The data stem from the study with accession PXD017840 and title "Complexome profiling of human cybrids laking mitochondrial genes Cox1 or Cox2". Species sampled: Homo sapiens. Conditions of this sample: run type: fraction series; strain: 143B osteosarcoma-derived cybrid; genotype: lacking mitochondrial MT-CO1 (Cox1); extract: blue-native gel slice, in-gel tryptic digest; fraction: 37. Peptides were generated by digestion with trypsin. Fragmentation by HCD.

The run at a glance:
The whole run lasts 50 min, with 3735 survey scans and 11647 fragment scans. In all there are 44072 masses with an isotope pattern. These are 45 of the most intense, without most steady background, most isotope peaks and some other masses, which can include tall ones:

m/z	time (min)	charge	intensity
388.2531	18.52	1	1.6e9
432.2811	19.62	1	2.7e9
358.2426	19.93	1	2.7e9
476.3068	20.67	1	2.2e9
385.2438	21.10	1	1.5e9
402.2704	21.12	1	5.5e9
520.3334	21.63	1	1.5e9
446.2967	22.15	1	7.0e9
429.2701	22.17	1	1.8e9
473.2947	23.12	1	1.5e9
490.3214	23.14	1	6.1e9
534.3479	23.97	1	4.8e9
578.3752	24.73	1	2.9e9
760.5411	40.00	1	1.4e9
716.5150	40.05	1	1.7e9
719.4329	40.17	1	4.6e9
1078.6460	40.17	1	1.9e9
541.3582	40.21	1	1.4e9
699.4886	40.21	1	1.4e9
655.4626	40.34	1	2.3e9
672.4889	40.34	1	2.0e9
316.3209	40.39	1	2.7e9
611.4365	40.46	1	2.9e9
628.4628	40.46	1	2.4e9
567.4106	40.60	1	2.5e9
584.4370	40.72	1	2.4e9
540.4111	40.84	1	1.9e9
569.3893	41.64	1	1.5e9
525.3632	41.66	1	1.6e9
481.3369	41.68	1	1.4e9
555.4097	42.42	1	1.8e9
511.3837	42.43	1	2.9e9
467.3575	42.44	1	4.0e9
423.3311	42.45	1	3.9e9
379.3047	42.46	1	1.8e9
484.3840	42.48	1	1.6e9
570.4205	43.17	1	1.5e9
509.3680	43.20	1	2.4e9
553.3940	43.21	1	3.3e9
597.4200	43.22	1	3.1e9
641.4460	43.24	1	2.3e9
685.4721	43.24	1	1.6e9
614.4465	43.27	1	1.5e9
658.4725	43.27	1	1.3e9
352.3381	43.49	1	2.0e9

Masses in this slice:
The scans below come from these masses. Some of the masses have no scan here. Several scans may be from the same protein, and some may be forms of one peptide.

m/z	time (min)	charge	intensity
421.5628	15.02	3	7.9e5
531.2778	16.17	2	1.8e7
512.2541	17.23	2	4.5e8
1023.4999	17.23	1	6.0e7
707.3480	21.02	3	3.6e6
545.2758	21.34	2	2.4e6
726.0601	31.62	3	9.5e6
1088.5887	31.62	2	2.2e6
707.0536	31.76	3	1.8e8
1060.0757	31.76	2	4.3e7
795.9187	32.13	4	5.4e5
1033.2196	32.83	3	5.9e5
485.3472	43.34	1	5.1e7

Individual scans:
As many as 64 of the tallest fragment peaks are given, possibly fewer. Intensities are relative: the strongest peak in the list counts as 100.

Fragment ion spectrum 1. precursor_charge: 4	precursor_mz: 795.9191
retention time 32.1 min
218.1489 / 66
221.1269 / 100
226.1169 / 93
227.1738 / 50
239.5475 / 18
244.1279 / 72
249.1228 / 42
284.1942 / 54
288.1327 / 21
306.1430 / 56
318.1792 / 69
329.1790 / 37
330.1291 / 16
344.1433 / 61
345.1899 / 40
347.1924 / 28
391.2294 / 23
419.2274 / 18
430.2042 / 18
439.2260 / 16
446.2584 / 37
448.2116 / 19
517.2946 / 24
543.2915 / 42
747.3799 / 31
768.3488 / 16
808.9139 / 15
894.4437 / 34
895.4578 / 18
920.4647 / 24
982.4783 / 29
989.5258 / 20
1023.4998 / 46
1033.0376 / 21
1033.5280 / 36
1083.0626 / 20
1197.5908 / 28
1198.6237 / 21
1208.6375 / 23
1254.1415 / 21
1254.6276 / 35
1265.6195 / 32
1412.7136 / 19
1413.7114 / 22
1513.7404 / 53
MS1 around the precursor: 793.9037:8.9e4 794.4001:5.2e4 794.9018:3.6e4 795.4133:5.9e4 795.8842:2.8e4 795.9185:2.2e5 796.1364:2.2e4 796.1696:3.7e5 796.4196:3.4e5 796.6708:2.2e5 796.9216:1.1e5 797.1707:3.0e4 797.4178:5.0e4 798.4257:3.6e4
Rank 1: AATFGLILDDVSLTHLTFGK(cam)EFTEAVEAK (medium, 65%); or AATFGLILDDVSLTHLTFGKE(cam)FTEAVEAK (very low, 5%)
These differ only in where the modification sits.
Source protein: Prohibitin 1 (PHB1, P35232), if the peptide is right
Fragment assignments for the leading candidate: {"218.1489": "y(2)", "221.1269": "internal TF-CO", "226.1169": "b(3)-H2O", "227.1738": "internal LI", "244.1279": "b(3)", "249.1228": "internal TF", "284.1942": "internal GLI", "288.1327": "internal TFG-H2O", "306.1430": "internal TFG", "318.1792": "internal FGL", "329.1790": "y(3)-H2O", "330.1291": "internal DDV", "344.1433": "internal LDD", "347.1924": "y(3)", "419.2274": "internal TFGL", "430.2042": "b(5)-H2O", "439.2260": "y(8)-NH3²⁺", "446.2584": "y(4)", "448.2116": "b(5)", "517.2946": "y(5)", "543.2915": "b(6)-H2O", "747.3799": "y(7)", "894.4437": "y(8)", "989.5258": "y(17)²⁺", "1023.4998": "y(9)", "1033.0376": "y(18)²⁺", "1197.5908": "y(21)²⁺", "1208.6375": "y(10)", "1254.1415": "y(22)²⁺", "1265.6195": "y(11)", "1412.7136": "y(12)", "1413.7114": "y(12)+i", "1513.7404": "y(13)"}

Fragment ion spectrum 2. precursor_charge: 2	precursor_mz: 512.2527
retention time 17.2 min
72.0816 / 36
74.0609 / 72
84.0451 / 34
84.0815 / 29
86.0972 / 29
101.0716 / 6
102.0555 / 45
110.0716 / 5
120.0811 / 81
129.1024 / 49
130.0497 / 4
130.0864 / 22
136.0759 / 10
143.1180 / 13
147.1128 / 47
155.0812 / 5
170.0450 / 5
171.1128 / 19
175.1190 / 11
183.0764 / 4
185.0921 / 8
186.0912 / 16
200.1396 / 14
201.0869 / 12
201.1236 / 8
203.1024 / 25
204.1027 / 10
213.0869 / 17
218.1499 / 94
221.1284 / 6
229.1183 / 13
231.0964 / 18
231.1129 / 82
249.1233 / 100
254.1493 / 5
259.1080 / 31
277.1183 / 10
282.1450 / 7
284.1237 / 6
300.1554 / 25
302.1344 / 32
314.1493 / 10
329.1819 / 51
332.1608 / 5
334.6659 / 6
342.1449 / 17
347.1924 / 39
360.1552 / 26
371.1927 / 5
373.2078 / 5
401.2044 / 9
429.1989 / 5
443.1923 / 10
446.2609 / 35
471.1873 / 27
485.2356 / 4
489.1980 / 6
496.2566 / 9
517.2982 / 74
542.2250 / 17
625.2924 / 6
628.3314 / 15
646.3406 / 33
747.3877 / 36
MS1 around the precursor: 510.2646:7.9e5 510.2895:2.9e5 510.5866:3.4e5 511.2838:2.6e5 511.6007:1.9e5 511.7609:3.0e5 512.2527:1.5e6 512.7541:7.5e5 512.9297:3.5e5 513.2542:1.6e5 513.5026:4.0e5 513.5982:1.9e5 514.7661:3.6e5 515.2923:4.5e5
Rank 1: EFTEAVEAK (high, 99%)
Source protein: Prohibitin 1 (PHB1, P35232)
Fragment assignments: {"72.0816": "V immonium", "74.0609": "T immonium", "84.0451": "E-H2O immonium", "84.0815": "K-NH3 immonium", "102.0555": "a(1)", "120.0811": "F immonium", "129.1024": "y(1)-H2O", "130.0864": "y(1)-NH3", "143.1180": "internal AV-CO", "147.1128": "y(1)", "171.1128": "internal AV", "183.0764": "internal EA-H2O", "200.1396": "y(2)-H2O", "201.0869": "internal EA", "201.1236": "y(2)-NH3", "203.1024": "internal TE-CO", "213.0869": "internal TE-H2O", "218.1499": "y(2)", "229.1183": "internal VE", "231.0964": "internal TE", "249.1233": "a(2)", "259.1080": "b(2)-H2O", "277.1183": "b(2)", "282.1450": "internal EAV-H2O", "284.1237": "internal TEA-H2O", "300.1554": "internal EAV", "302.1344": "internal TEA", "329.1819": "y(3)-H2O", "347.1924": "y(3)", "360.1552": "b(3)-H2O", "371.1927": "internal AVEA", "401.2044": "internal TEAV", "429.1989": "internal EAVE", "446.2609": "y(4)", "489.1980": "b(4)-H2O", "517.2982": "y(5)", "628.3314": "y(6)-H2O", "646.3406": "y(6)", "747.3877": "y(7)"}

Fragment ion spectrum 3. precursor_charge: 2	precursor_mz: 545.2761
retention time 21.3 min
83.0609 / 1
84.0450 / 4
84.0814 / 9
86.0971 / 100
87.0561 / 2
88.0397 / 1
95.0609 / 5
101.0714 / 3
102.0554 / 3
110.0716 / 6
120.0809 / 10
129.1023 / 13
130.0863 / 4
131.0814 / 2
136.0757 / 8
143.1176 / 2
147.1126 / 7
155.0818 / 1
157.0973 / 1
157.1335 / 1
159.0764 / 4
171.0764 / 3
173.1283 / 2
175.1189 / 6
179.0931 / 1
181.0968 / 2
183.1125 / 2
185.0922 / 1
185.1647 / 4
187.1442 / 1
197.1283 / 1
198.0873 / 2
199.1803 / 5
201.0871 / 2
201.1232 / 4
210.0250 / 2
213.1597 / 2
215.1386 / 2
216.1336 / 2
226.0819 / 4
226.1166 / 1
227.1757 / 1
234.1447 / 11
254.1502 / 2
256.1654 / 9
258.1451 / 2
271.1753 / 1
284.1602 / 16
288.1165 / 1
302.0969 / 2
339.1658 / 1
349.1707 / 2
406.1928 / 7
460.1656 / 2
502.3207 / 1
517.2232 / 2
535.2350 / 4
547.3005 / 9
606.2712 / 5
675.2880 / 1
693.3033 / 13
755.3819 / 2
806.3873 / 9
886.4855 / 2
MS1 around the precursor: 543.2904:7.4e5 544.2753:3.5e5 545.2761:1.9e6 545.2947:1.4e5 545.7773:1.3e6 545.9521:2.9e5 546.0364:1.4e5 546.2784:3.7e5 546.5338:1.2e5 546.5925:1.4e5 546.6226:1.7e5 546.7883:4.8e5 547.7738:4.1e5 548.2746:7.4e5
Rank 1: (fo)-AAIISAEGDSK (fairly high, 85%)
Source protein: Prohibitin 1 (PHB1, P35232)
Fragment assignments: {"84.0450": "E-H2O immonium", "84.0814": "K-NH3 immonium", "86.0971": "L/I immonium", "88.0397": "D immonium", "102.0554": "E immonium", "129.1023": "y(1)-H2O", "130.0863": "y(1)-NH3", "131.0814": "internal SA-CO", "147.1126": "y(1)", "159.0764": "internal SA", "171.0764": "b(2)", "173.1283": "internal IS-CO", "183.1125": "internal IS-H2O", "199.1803": "internal II-CO", "201.0871": "internal AE", "201.1232": "internal IS", "216.1336": "y(2)-H2O", "227.1757": "internal II", "234.1447": "y(2)", "256.1654": "a(3)", "284.1602": "b(3)", "288.1165": "internal SAE", "302.0969": "internal EGD", "349.1707": "y(3)", "406.1928": "y(4)", "517.2232": "y(5)-H2O", "535.2350": "y(5)", "606.2712": "y(6)", "675.2880": "y(7)-H2O", "693.3033": "y(7)", "806.3873": "y(8)"}

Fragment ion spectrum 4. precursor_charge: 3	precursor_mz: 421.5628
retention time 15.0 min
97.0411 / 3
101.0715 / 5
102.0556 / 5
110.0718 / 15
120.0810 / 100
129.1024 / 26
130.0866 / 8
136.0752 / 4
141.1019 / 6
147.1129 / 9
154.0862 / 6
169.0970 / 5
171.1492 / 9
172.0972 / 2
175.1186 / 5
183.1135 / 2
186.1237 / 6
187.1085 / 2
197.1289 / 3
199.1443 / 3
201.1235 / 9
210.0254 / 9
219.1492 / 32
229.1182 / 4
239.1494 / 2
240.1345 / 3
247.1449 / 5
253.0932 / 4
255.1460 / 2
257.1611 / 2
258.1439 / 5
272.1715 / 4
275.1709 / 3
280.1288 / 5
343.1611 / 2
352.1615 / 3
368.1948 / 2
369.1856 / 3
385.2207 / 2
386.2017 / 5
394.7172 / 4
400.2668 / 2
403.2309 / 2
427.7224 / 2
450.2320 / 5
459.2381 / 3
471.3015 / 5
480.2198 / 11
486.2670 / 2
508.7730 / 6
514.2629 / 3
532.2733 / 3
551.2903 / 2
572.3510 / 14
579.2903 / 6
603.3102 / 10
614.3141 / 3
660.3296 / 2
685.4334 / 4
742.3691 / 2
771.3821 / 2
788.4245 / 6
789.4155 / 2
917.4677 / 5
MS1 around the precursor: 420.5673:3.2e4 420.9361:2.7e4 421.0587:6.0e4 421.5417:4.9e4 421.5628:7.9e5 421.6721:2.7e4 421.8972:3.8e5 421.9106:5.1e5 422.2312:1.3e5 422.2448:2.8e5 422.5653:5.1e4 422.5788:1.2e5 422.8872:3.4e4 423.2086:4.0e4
Rank 1: FVVEK(cam)AEQQK (medium, 75%)
Source protein: Prohibitin 1 (PHB1, P35232), if the peptide is right
Fragment assignments: {"101.0715": "Q immonium", "102.0556": "E immonium", "120.0810": "F immonium", "129.1024": "y(1)-H2O", "130.0866": "y(1)-NH3", "147.1129": "y(1)", "171.1492": "internal VV-CO", "199.1443": "internal VV", "201.1235": "internal VE-CO", "219.1492": "a(2)", "229.1182": "internal VE", "247.1449": "b(2)", "257.1611": "y(2)-H2O", "258.1439": "y(2)-NH3", "275.1709": "y(2)", "385.2207": "y(3)-H2O", "386.2017": "y(3)-NH3", "394.7172": "y(6)²⁺", "403.2309": "y(3)", "450.2320": "y(7)-H2O²⁺", "459.2381": "y(7)²⁺", "508.7730": "y(8)²⁺", "514.2629": "y(4)-H2O", "532.2733": "y(4)", "603.3102": "y(5)", "788.4245": "y(6)", "917.4677": "y(7)"}

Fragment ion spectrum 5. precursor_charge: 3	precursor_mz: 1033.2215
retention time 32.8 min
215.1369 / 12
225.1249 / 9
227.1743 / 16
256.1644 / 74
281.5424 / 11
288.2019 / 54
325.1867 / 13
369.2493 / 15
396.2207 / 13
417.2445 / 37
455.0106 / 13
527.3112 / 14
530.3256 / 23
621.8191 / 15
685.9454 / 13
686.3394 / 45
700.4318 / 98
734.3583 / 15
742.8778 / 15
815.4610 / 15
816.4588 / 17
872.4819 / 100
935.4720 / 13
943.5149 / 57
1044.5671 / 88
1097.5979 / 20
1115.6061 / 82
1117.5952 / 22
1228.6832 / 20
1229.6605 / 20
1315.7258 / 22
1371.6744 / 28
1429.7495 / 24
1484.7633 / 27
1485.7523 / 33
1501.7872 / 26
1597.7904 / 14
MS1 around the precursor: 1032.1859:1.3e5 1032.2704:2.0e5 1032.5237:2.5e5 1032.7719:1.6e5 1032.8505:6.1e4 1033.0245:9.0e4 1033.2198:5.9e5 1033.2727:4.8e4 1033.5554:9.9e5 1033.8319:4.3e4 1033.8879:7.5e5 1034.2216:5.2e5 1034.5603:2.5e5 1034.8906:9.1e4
Rank 1: AAIISAEGD(cam)SKAAELIANSLATAGDGLIELR (very low, 30%); or AAIISAE(cam)GDSKAAELIANSLATAGDGLIELR (very low, 20%); or AAIISAEGDSK(cam)AAELIANSLATAGDGLIELR (very low, 20%)
These differ only in where the modification sits.
Source protein: Prohibitin 1 (PHB1, P35232), if the peptide is right
Fragment assignments for the leading candidate: {"227.1743": "internal II", "256.1644": "b(3)", "288.2019": "y(2)", "369.2493": "b(4)", "417.2445": "y(3)", "527.3112": "b(6)", "530.3256": "y(4)", "621.8191": "b(13)²⁺", "686.3394": "b(14)²⁺", "700.4318": "y(6)", "734.3583": "b(15)-NH3²⁺", "742.8778": "b(15)²⁺", "815.4610": "y(7)", "872.4819": "y(8)", "935.4720": "b(19)²⁺", "943.5149": "y(9)", "1044.5671": "y(10)", "1097.5979": "y(11)-H2O", "1115.6061": "y(11)", "1228.6832": "y(12)", "1315.7258": "y(13)", "1371.6744": "b(14)", "1429.7495": "y(14)", "1484.7633": "b(15)"}

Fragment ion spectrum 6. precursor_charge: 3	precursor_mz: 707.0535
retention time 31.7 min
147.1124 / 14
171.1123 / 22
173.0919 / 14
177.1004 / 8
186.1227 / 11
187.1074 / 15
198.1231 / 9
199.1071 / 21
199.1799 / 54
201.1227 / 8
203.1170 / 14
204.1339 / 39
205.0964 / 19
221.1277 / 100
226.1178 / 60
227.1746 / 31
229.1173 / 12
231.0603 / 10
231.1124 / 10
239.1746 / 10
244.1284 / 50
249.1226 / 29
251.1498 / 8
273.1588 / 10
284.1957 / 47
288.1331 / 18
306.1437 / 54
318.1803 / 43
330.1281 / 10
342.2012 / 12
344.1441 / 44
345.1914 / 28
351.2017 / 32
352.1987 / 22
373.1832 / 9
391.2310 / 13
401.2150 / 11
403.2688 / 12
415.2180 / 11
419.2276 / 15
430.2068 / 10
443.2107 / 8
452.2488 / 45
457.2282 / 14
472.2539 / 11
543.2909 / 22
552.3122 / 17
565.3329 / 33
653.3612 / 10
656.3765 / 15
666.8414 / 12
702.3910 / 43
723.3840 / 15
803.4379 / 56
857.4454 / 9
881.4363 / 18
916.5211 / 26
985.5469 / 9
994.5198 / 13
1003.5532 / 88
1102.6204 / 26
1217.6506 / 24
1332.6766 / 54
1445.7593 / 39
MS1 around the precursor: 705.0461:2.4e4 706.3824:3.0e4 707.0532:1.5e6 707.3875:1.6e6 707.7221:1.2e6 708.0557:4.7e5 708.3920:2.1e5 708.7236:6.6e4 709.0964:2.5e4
Rank 1: AATFGLILDDVSLTHLTFGK (high, 99%)
Source protein: Prohibitin 1 (PHB1, P35232)
Fragment assignments: {"147.1124": "y(1)", "171.1123": "internal GL", "173.0919": "internal AT", "177.1004": "internal FG-CO", "186.1227": "y(2)-H2O", "187.1074": "y(2)-NH3", "199.1799": "internal LI-CO", "201.1227": "internal SL", "204.1339": "y(2)", "205.0964": "internal FG", "221.1277": "internal TF-CO", "226.1178": "b(3)-H2O", "227.1746": "internal LI", "229.1173": "internal LD", "231.0603": "internal DD", "231.1124": "internal TF-H2O", "244.1284": "b(3)", "249.1226": "internal TF", "251.1498": "internal HL", "284.1957": "internal GLI", "288.1331": "internal TFG-H2O", "306.1437": "internal TFG", "318.1803": "internal FGL", "330.1281": "internal DDV", "342.2012": "internal ILD", "344.1441": "internal LDD", "351.2017": "y(3)", "352.1987": "internal LTH", "373.1832": "b(4)-H2O", "415.2180": "internal DVSL", "419.2276": "internal TFGL", "430.2068": "b(5)-H2O", "443.2107": "internal LDDV", "452.2488": "y(4)", "457.2282": "internal ILDD", "543.2909": "b(6)-H2O", "565.3329": "y(5)", "656.3765": "b(7)-H2O", "666.8414": "y(12)²⁺", "702.3910": "y(6)", "723.3840": "y(13)²⁺", "803.4379": "y(7)", "916.5211": "y(8)", "985.5469": "y(9)-H2O", "1003.5532": "y(9)", "1102.6204": "y(10)", "1217.6506": "y(11)", "1332.6766": "y(12)", "1445.7593": "y(13)"}

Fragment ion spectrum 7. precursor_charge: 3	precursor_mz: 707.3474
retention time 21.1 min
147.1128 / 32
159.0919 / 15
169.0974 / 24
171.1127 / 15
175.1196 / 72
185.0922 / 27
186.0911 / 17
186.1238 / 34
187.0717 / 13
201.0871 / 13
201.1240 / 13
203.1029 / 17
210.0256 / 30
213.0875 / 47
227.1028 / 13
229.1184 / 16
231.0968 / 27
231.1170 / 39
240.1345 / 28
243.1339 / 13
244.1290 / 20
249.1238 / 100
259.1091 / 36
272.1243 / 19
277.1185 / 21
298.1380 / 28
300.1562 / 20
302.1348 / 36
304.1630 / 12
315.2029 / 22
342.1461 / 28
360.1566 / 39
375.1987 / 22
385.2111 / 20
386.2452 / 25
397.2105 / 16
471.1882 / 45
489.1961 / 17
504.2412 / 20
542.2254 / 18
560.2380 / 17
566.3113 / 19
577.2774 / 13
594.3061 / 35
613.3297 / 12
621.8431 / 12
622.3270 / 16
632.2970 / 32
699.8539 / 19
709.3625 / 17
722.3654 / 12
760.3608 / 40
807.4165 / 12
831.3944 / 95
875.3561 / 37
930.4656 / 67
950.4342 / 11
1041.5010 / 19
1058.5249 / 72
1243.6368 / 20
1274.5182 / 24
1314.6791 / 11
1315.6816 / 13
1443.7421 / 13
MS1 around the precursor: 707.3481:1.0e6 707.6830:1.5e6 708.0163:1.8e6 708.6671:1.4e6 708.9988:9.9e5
Compared with scan 2, the neutral mass is about 1096.53 Da heavier. Shared peaks include that scan's b(2). Shifted by that mass: scan 2's y(1) to 1243.6368 (y(10) here), y(2) to 1314.6791 (y(11) here).
Rank 1: EFTEAVEAK(cam)QVAQQEAER (fairly high, 90%)
Source protein: Prohibitin 1 (PHB1, P35232)
Fragment assignments: {"171.1127": "internal AV", "175.1196": "y(1)", "201.0871": "internal EA", "201.1240": "internal VE-CO", "203.1029": "internal TE-CO", "213.0875": "internal TE-H2O", "229.1184": "internal VE", "231.0968": "internal TE", "249.1238": "a(2)", "259.1091": "b(2)-H2O", "277.1185": "b(2)", "300.1562": "internal EAV", "302.1348": "internal TEA", "304.1630": "y(2)", "360.1566": "b(3)-H2O", "375.1987": "y(3)", "489.1961": "b(4)-H2O", "504.2412": "y(4)", "560.2380": "b(5)-H2O", "622.3270": "y(10)²⁺", "632.2970": "y(5)", "722.3654": "y(12)²⁺", "760.3608": "y(6)", "807.4165": "y(14)²⁺", "831.3944": "y(7)", "930.4656": "y(8)", "1041.5010": "y(9)-NH3", "1058.5249": "y(9)", "1243.6368": "y(10)", "1314.6791": "y(11)", "1315.6816": "y(11)+i"}

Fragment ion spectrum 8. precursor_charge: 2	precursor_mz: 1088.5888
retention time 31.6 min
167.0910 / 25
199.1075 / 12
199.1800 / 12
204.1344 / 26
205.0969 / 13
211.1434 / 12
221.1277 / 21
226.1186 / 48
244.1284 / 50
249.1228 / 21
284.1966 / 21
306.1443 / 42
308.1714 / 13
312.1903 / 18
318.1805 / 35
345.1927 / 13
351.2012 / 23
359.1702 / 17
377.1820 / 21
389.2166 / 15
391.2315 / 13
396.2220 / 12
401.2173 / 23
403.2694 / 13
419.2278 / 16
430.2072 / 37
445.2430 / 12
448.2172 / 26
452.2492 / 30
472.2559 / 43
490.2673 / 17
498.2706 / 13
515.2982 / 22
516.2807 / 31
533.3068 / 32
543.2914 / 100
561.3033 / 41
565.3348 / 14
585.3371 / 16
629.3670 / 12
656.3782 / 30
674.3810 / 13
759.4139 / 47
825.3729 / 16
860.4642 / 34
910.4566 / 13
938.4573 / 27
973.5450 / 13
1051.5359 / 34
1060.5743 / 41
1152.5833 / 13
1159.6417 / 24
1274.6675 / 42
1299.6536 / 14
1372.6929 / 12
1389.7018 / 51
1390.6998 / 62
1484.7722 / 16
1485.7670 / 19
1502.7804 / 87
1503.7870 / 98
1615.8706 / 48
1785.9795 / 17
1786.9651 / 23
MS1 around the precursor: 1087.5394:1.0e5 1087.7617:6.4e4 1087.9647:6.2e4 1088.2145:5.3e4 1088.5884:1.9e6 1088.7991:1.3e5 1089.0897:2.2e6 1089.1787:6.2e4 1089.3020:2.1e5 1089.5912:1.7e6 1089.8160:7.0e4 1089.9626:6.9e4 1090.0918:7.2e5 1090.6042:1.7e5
Compared with scan 6, the neutral mass is about 57.02 Da heavier. Recurring here: scan 6's b(3), y(2), y(3), y(4) and y(5). Shifted by that mass: scan 6's y(6) to 759.4139, y(7) to 860.4642, y(8) to 973.5450, y(9) to 1060.5743, y(10) to 1159.6417.
Rank 1: AATFGLILDDVSLTH(cam)LTFGK (fairly high, 90%)
Source protein: Prohibitin 1 (PHB1, P35232)
Fragment assignments: {"204.1344": "y(2)", "205.0969": "internal FG", "221.1277": "internal TF-CO", "226.1186": "b(3)-H2O", "244.1284": "b(3)", "249.1228": "internal TF", "284.1966": "internal GLI", "306.1443": "internal TFG", "308.1714": "internal H(cam)L", "318.1805": "internal FGL", "351.2012": "y(3)", "377.1820": "internal ATFG", "419.2278": "internal TFGL", "430.2072": "b(5)-H2O", "448.2172": "b(5)", "452.2492": "y(4)", "533.3068": "a(6)", "543.2914": "b(6)-H2O", "561.3033": "b(6)", "565.3348": "y(5)", "656.3782": "b(7)-H2O", "674.3810": "b(7)", "759.4139": "y(6)", "860.4642": "y(7)", "973.5450": "y(8)", "1060.5743": "y(9)", "1159.6417": "y(10)", "1274.6675": "y(11)", "1372.6929": "y(12)-NH3", "1389.7018": "y(12)", "1390.6998": "y(12)+i", "1484.7722": "y(13)-H2O", "1485.7670": "y(13)-NH3", "1502.7804": "y(13)", "1503.7870": "y(13)+i", "1615.8706": "y(14)", "1785.9795": "y(16)"}

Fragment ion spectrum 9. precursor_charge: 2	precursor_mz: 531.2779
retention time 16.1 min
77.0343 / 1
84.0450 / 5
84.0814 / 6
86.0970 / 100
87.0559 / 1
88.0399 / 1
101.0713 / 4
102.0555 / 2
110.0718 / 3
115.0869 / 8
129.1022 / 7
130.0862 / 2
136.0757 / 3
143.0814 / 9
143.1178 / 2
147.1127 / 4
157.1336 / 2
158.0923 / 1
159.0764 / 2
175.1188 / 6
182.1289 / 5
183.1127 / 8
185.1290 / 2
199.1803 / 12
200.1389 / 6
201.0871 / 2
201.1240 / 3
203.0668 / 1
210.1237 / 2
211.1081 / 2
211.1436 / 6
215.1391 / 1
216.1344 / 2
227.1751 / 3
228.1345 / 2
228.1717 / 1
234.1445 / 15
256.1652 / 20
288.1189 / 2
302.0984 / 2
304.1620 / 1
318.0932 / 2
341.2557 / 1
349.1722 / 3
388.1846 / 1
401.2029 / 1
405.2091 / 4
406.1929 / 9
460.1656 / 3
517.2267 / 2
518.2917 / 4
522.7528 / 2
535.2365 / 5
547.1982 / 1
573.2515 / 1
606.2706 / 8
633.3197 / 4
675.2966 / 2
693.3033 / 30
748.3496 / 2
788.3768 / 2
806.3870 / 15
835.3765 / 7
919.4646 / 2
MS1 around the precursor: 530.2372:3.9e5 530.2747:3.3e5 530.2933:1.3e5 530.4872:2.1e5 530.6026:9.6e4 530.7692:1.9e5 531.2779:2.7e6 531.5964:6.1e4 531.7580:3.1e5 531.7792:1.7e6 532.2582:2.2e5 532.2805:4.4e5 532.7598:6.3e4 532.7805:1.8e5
Compared with scan 3, this peptide measures about 28.00 Da lighter. The peaks in common include scan 3's y(1), y(2), y(3), y(4), y(5), y(6), y(7) and y(8). Moved by the same mass: that scan's b(2) to 143.0814, b(3) to 256.1652.
Rank 1: AAIISAEGDSK (high, 99%)
Source protein: Prohibitin 1 (PHB1, P35232)
Fragment assignments: {"84.0450": "E-H2O immonium", "84.0814": "K-NH3 immonium", "86.0970": "L/I immonium", "88.0399": "D immonium", "102.0555": "E immonium", "115.0869": "a(2)", "129.1022": "y(1)-H2O", "130.0862": "y(1)-NH3", "143.0814": "b(2)", "147.1127": "y(1)", "157.1336": "internal AI-CO", "159.0764": "internal SA", "183.1127": "internal IS-H2O", "185.1290": "internal AI", "199.1803": "internal II-CO", "201.0871": "internal AE", "201.1240": "internal IS", "203.0668": "internal DS", "216.1344": "y(2)-H2O", "227.1751": "internal II", "228.1717": "a(3)", "234.1445": "y(2)", "256.1652": "b(3)", "288.1189": "internal SAE", "302.0984": "internal EGD", "349.1722": "y(3)", "388.1846": "y(4)-H2O", "401.2029": "internal ISAE", "406.1929": "y(4)", "517.2267": "y(5)-H2O", "535.2365": "y(5)", "606.2706": "y(6)", "675.2966": "y(7)-H2O", "693.3033": "y(7)", "788.3768": "y(8)-H2O", "806.3870": "y(8)", "919.4646": "y(9)"}
Further peaks fit a co-eluting peptide: QVSDDLTER [z=2] - y(1) 175.1188, b(2) 228.1345, y(2) 304.1620, y(3) 405.2091, y(4) 518.2917, y(5) 633.3197, y(6) 748.3496, y(7) 835.3765

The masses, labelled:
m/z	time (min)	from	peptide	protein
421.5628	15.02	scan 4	FVVEK(cam)AEQQK (uncertain)	PHB1, if the peptide is right
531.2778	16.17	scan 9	AAIISAEGDSK	PHB1
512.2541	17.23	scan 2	EFTEAVEAK	PHB1
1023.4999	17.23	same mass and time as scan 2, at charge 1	EFTEAVEAK	PHB1
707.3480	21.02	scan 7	EFTEAVEAK(cam)QVAQQEAER	PHB1
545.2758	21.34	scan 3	(fo)-AAIISAEGDSK	PHB1
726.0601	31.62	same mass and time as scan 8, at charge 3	AATFGLILDDVSLTH(cam)LTFGK	PHB1
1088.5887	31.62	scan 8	AATFGLILDDVSLTH(cam)LTFGK	PHB1
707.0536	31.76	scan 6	AATFGLILDDVSLTHLTFGK	PHB1
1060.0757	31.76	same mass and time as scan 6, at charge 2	AATFGLILDDVSLTHLTFGK	PHB1
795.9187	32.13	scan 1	AATFGLILDDVSLTHLTFGK(cam)EFTEAVEAK (uncertain)	PHB1, if the peptide is right
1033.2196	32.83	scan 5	AAIISAEGD(cam)SKAAELIANSLATAGDGLIELR (only a guess)	PHB1, if the peptide is right
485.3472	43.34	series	likely an ethoxylated polymer, one of a series 44.026 Da apart in neutral mass	-

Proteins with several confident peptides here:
- Scans 2, 3, 6, 7, 8 and 9: 4 peptides of Prohibitin 1 (PHB1, P35232). These scans cover residues 158-195 and 209-219 of its 272 residues. Scans 1, 4 and 5 may belong here too.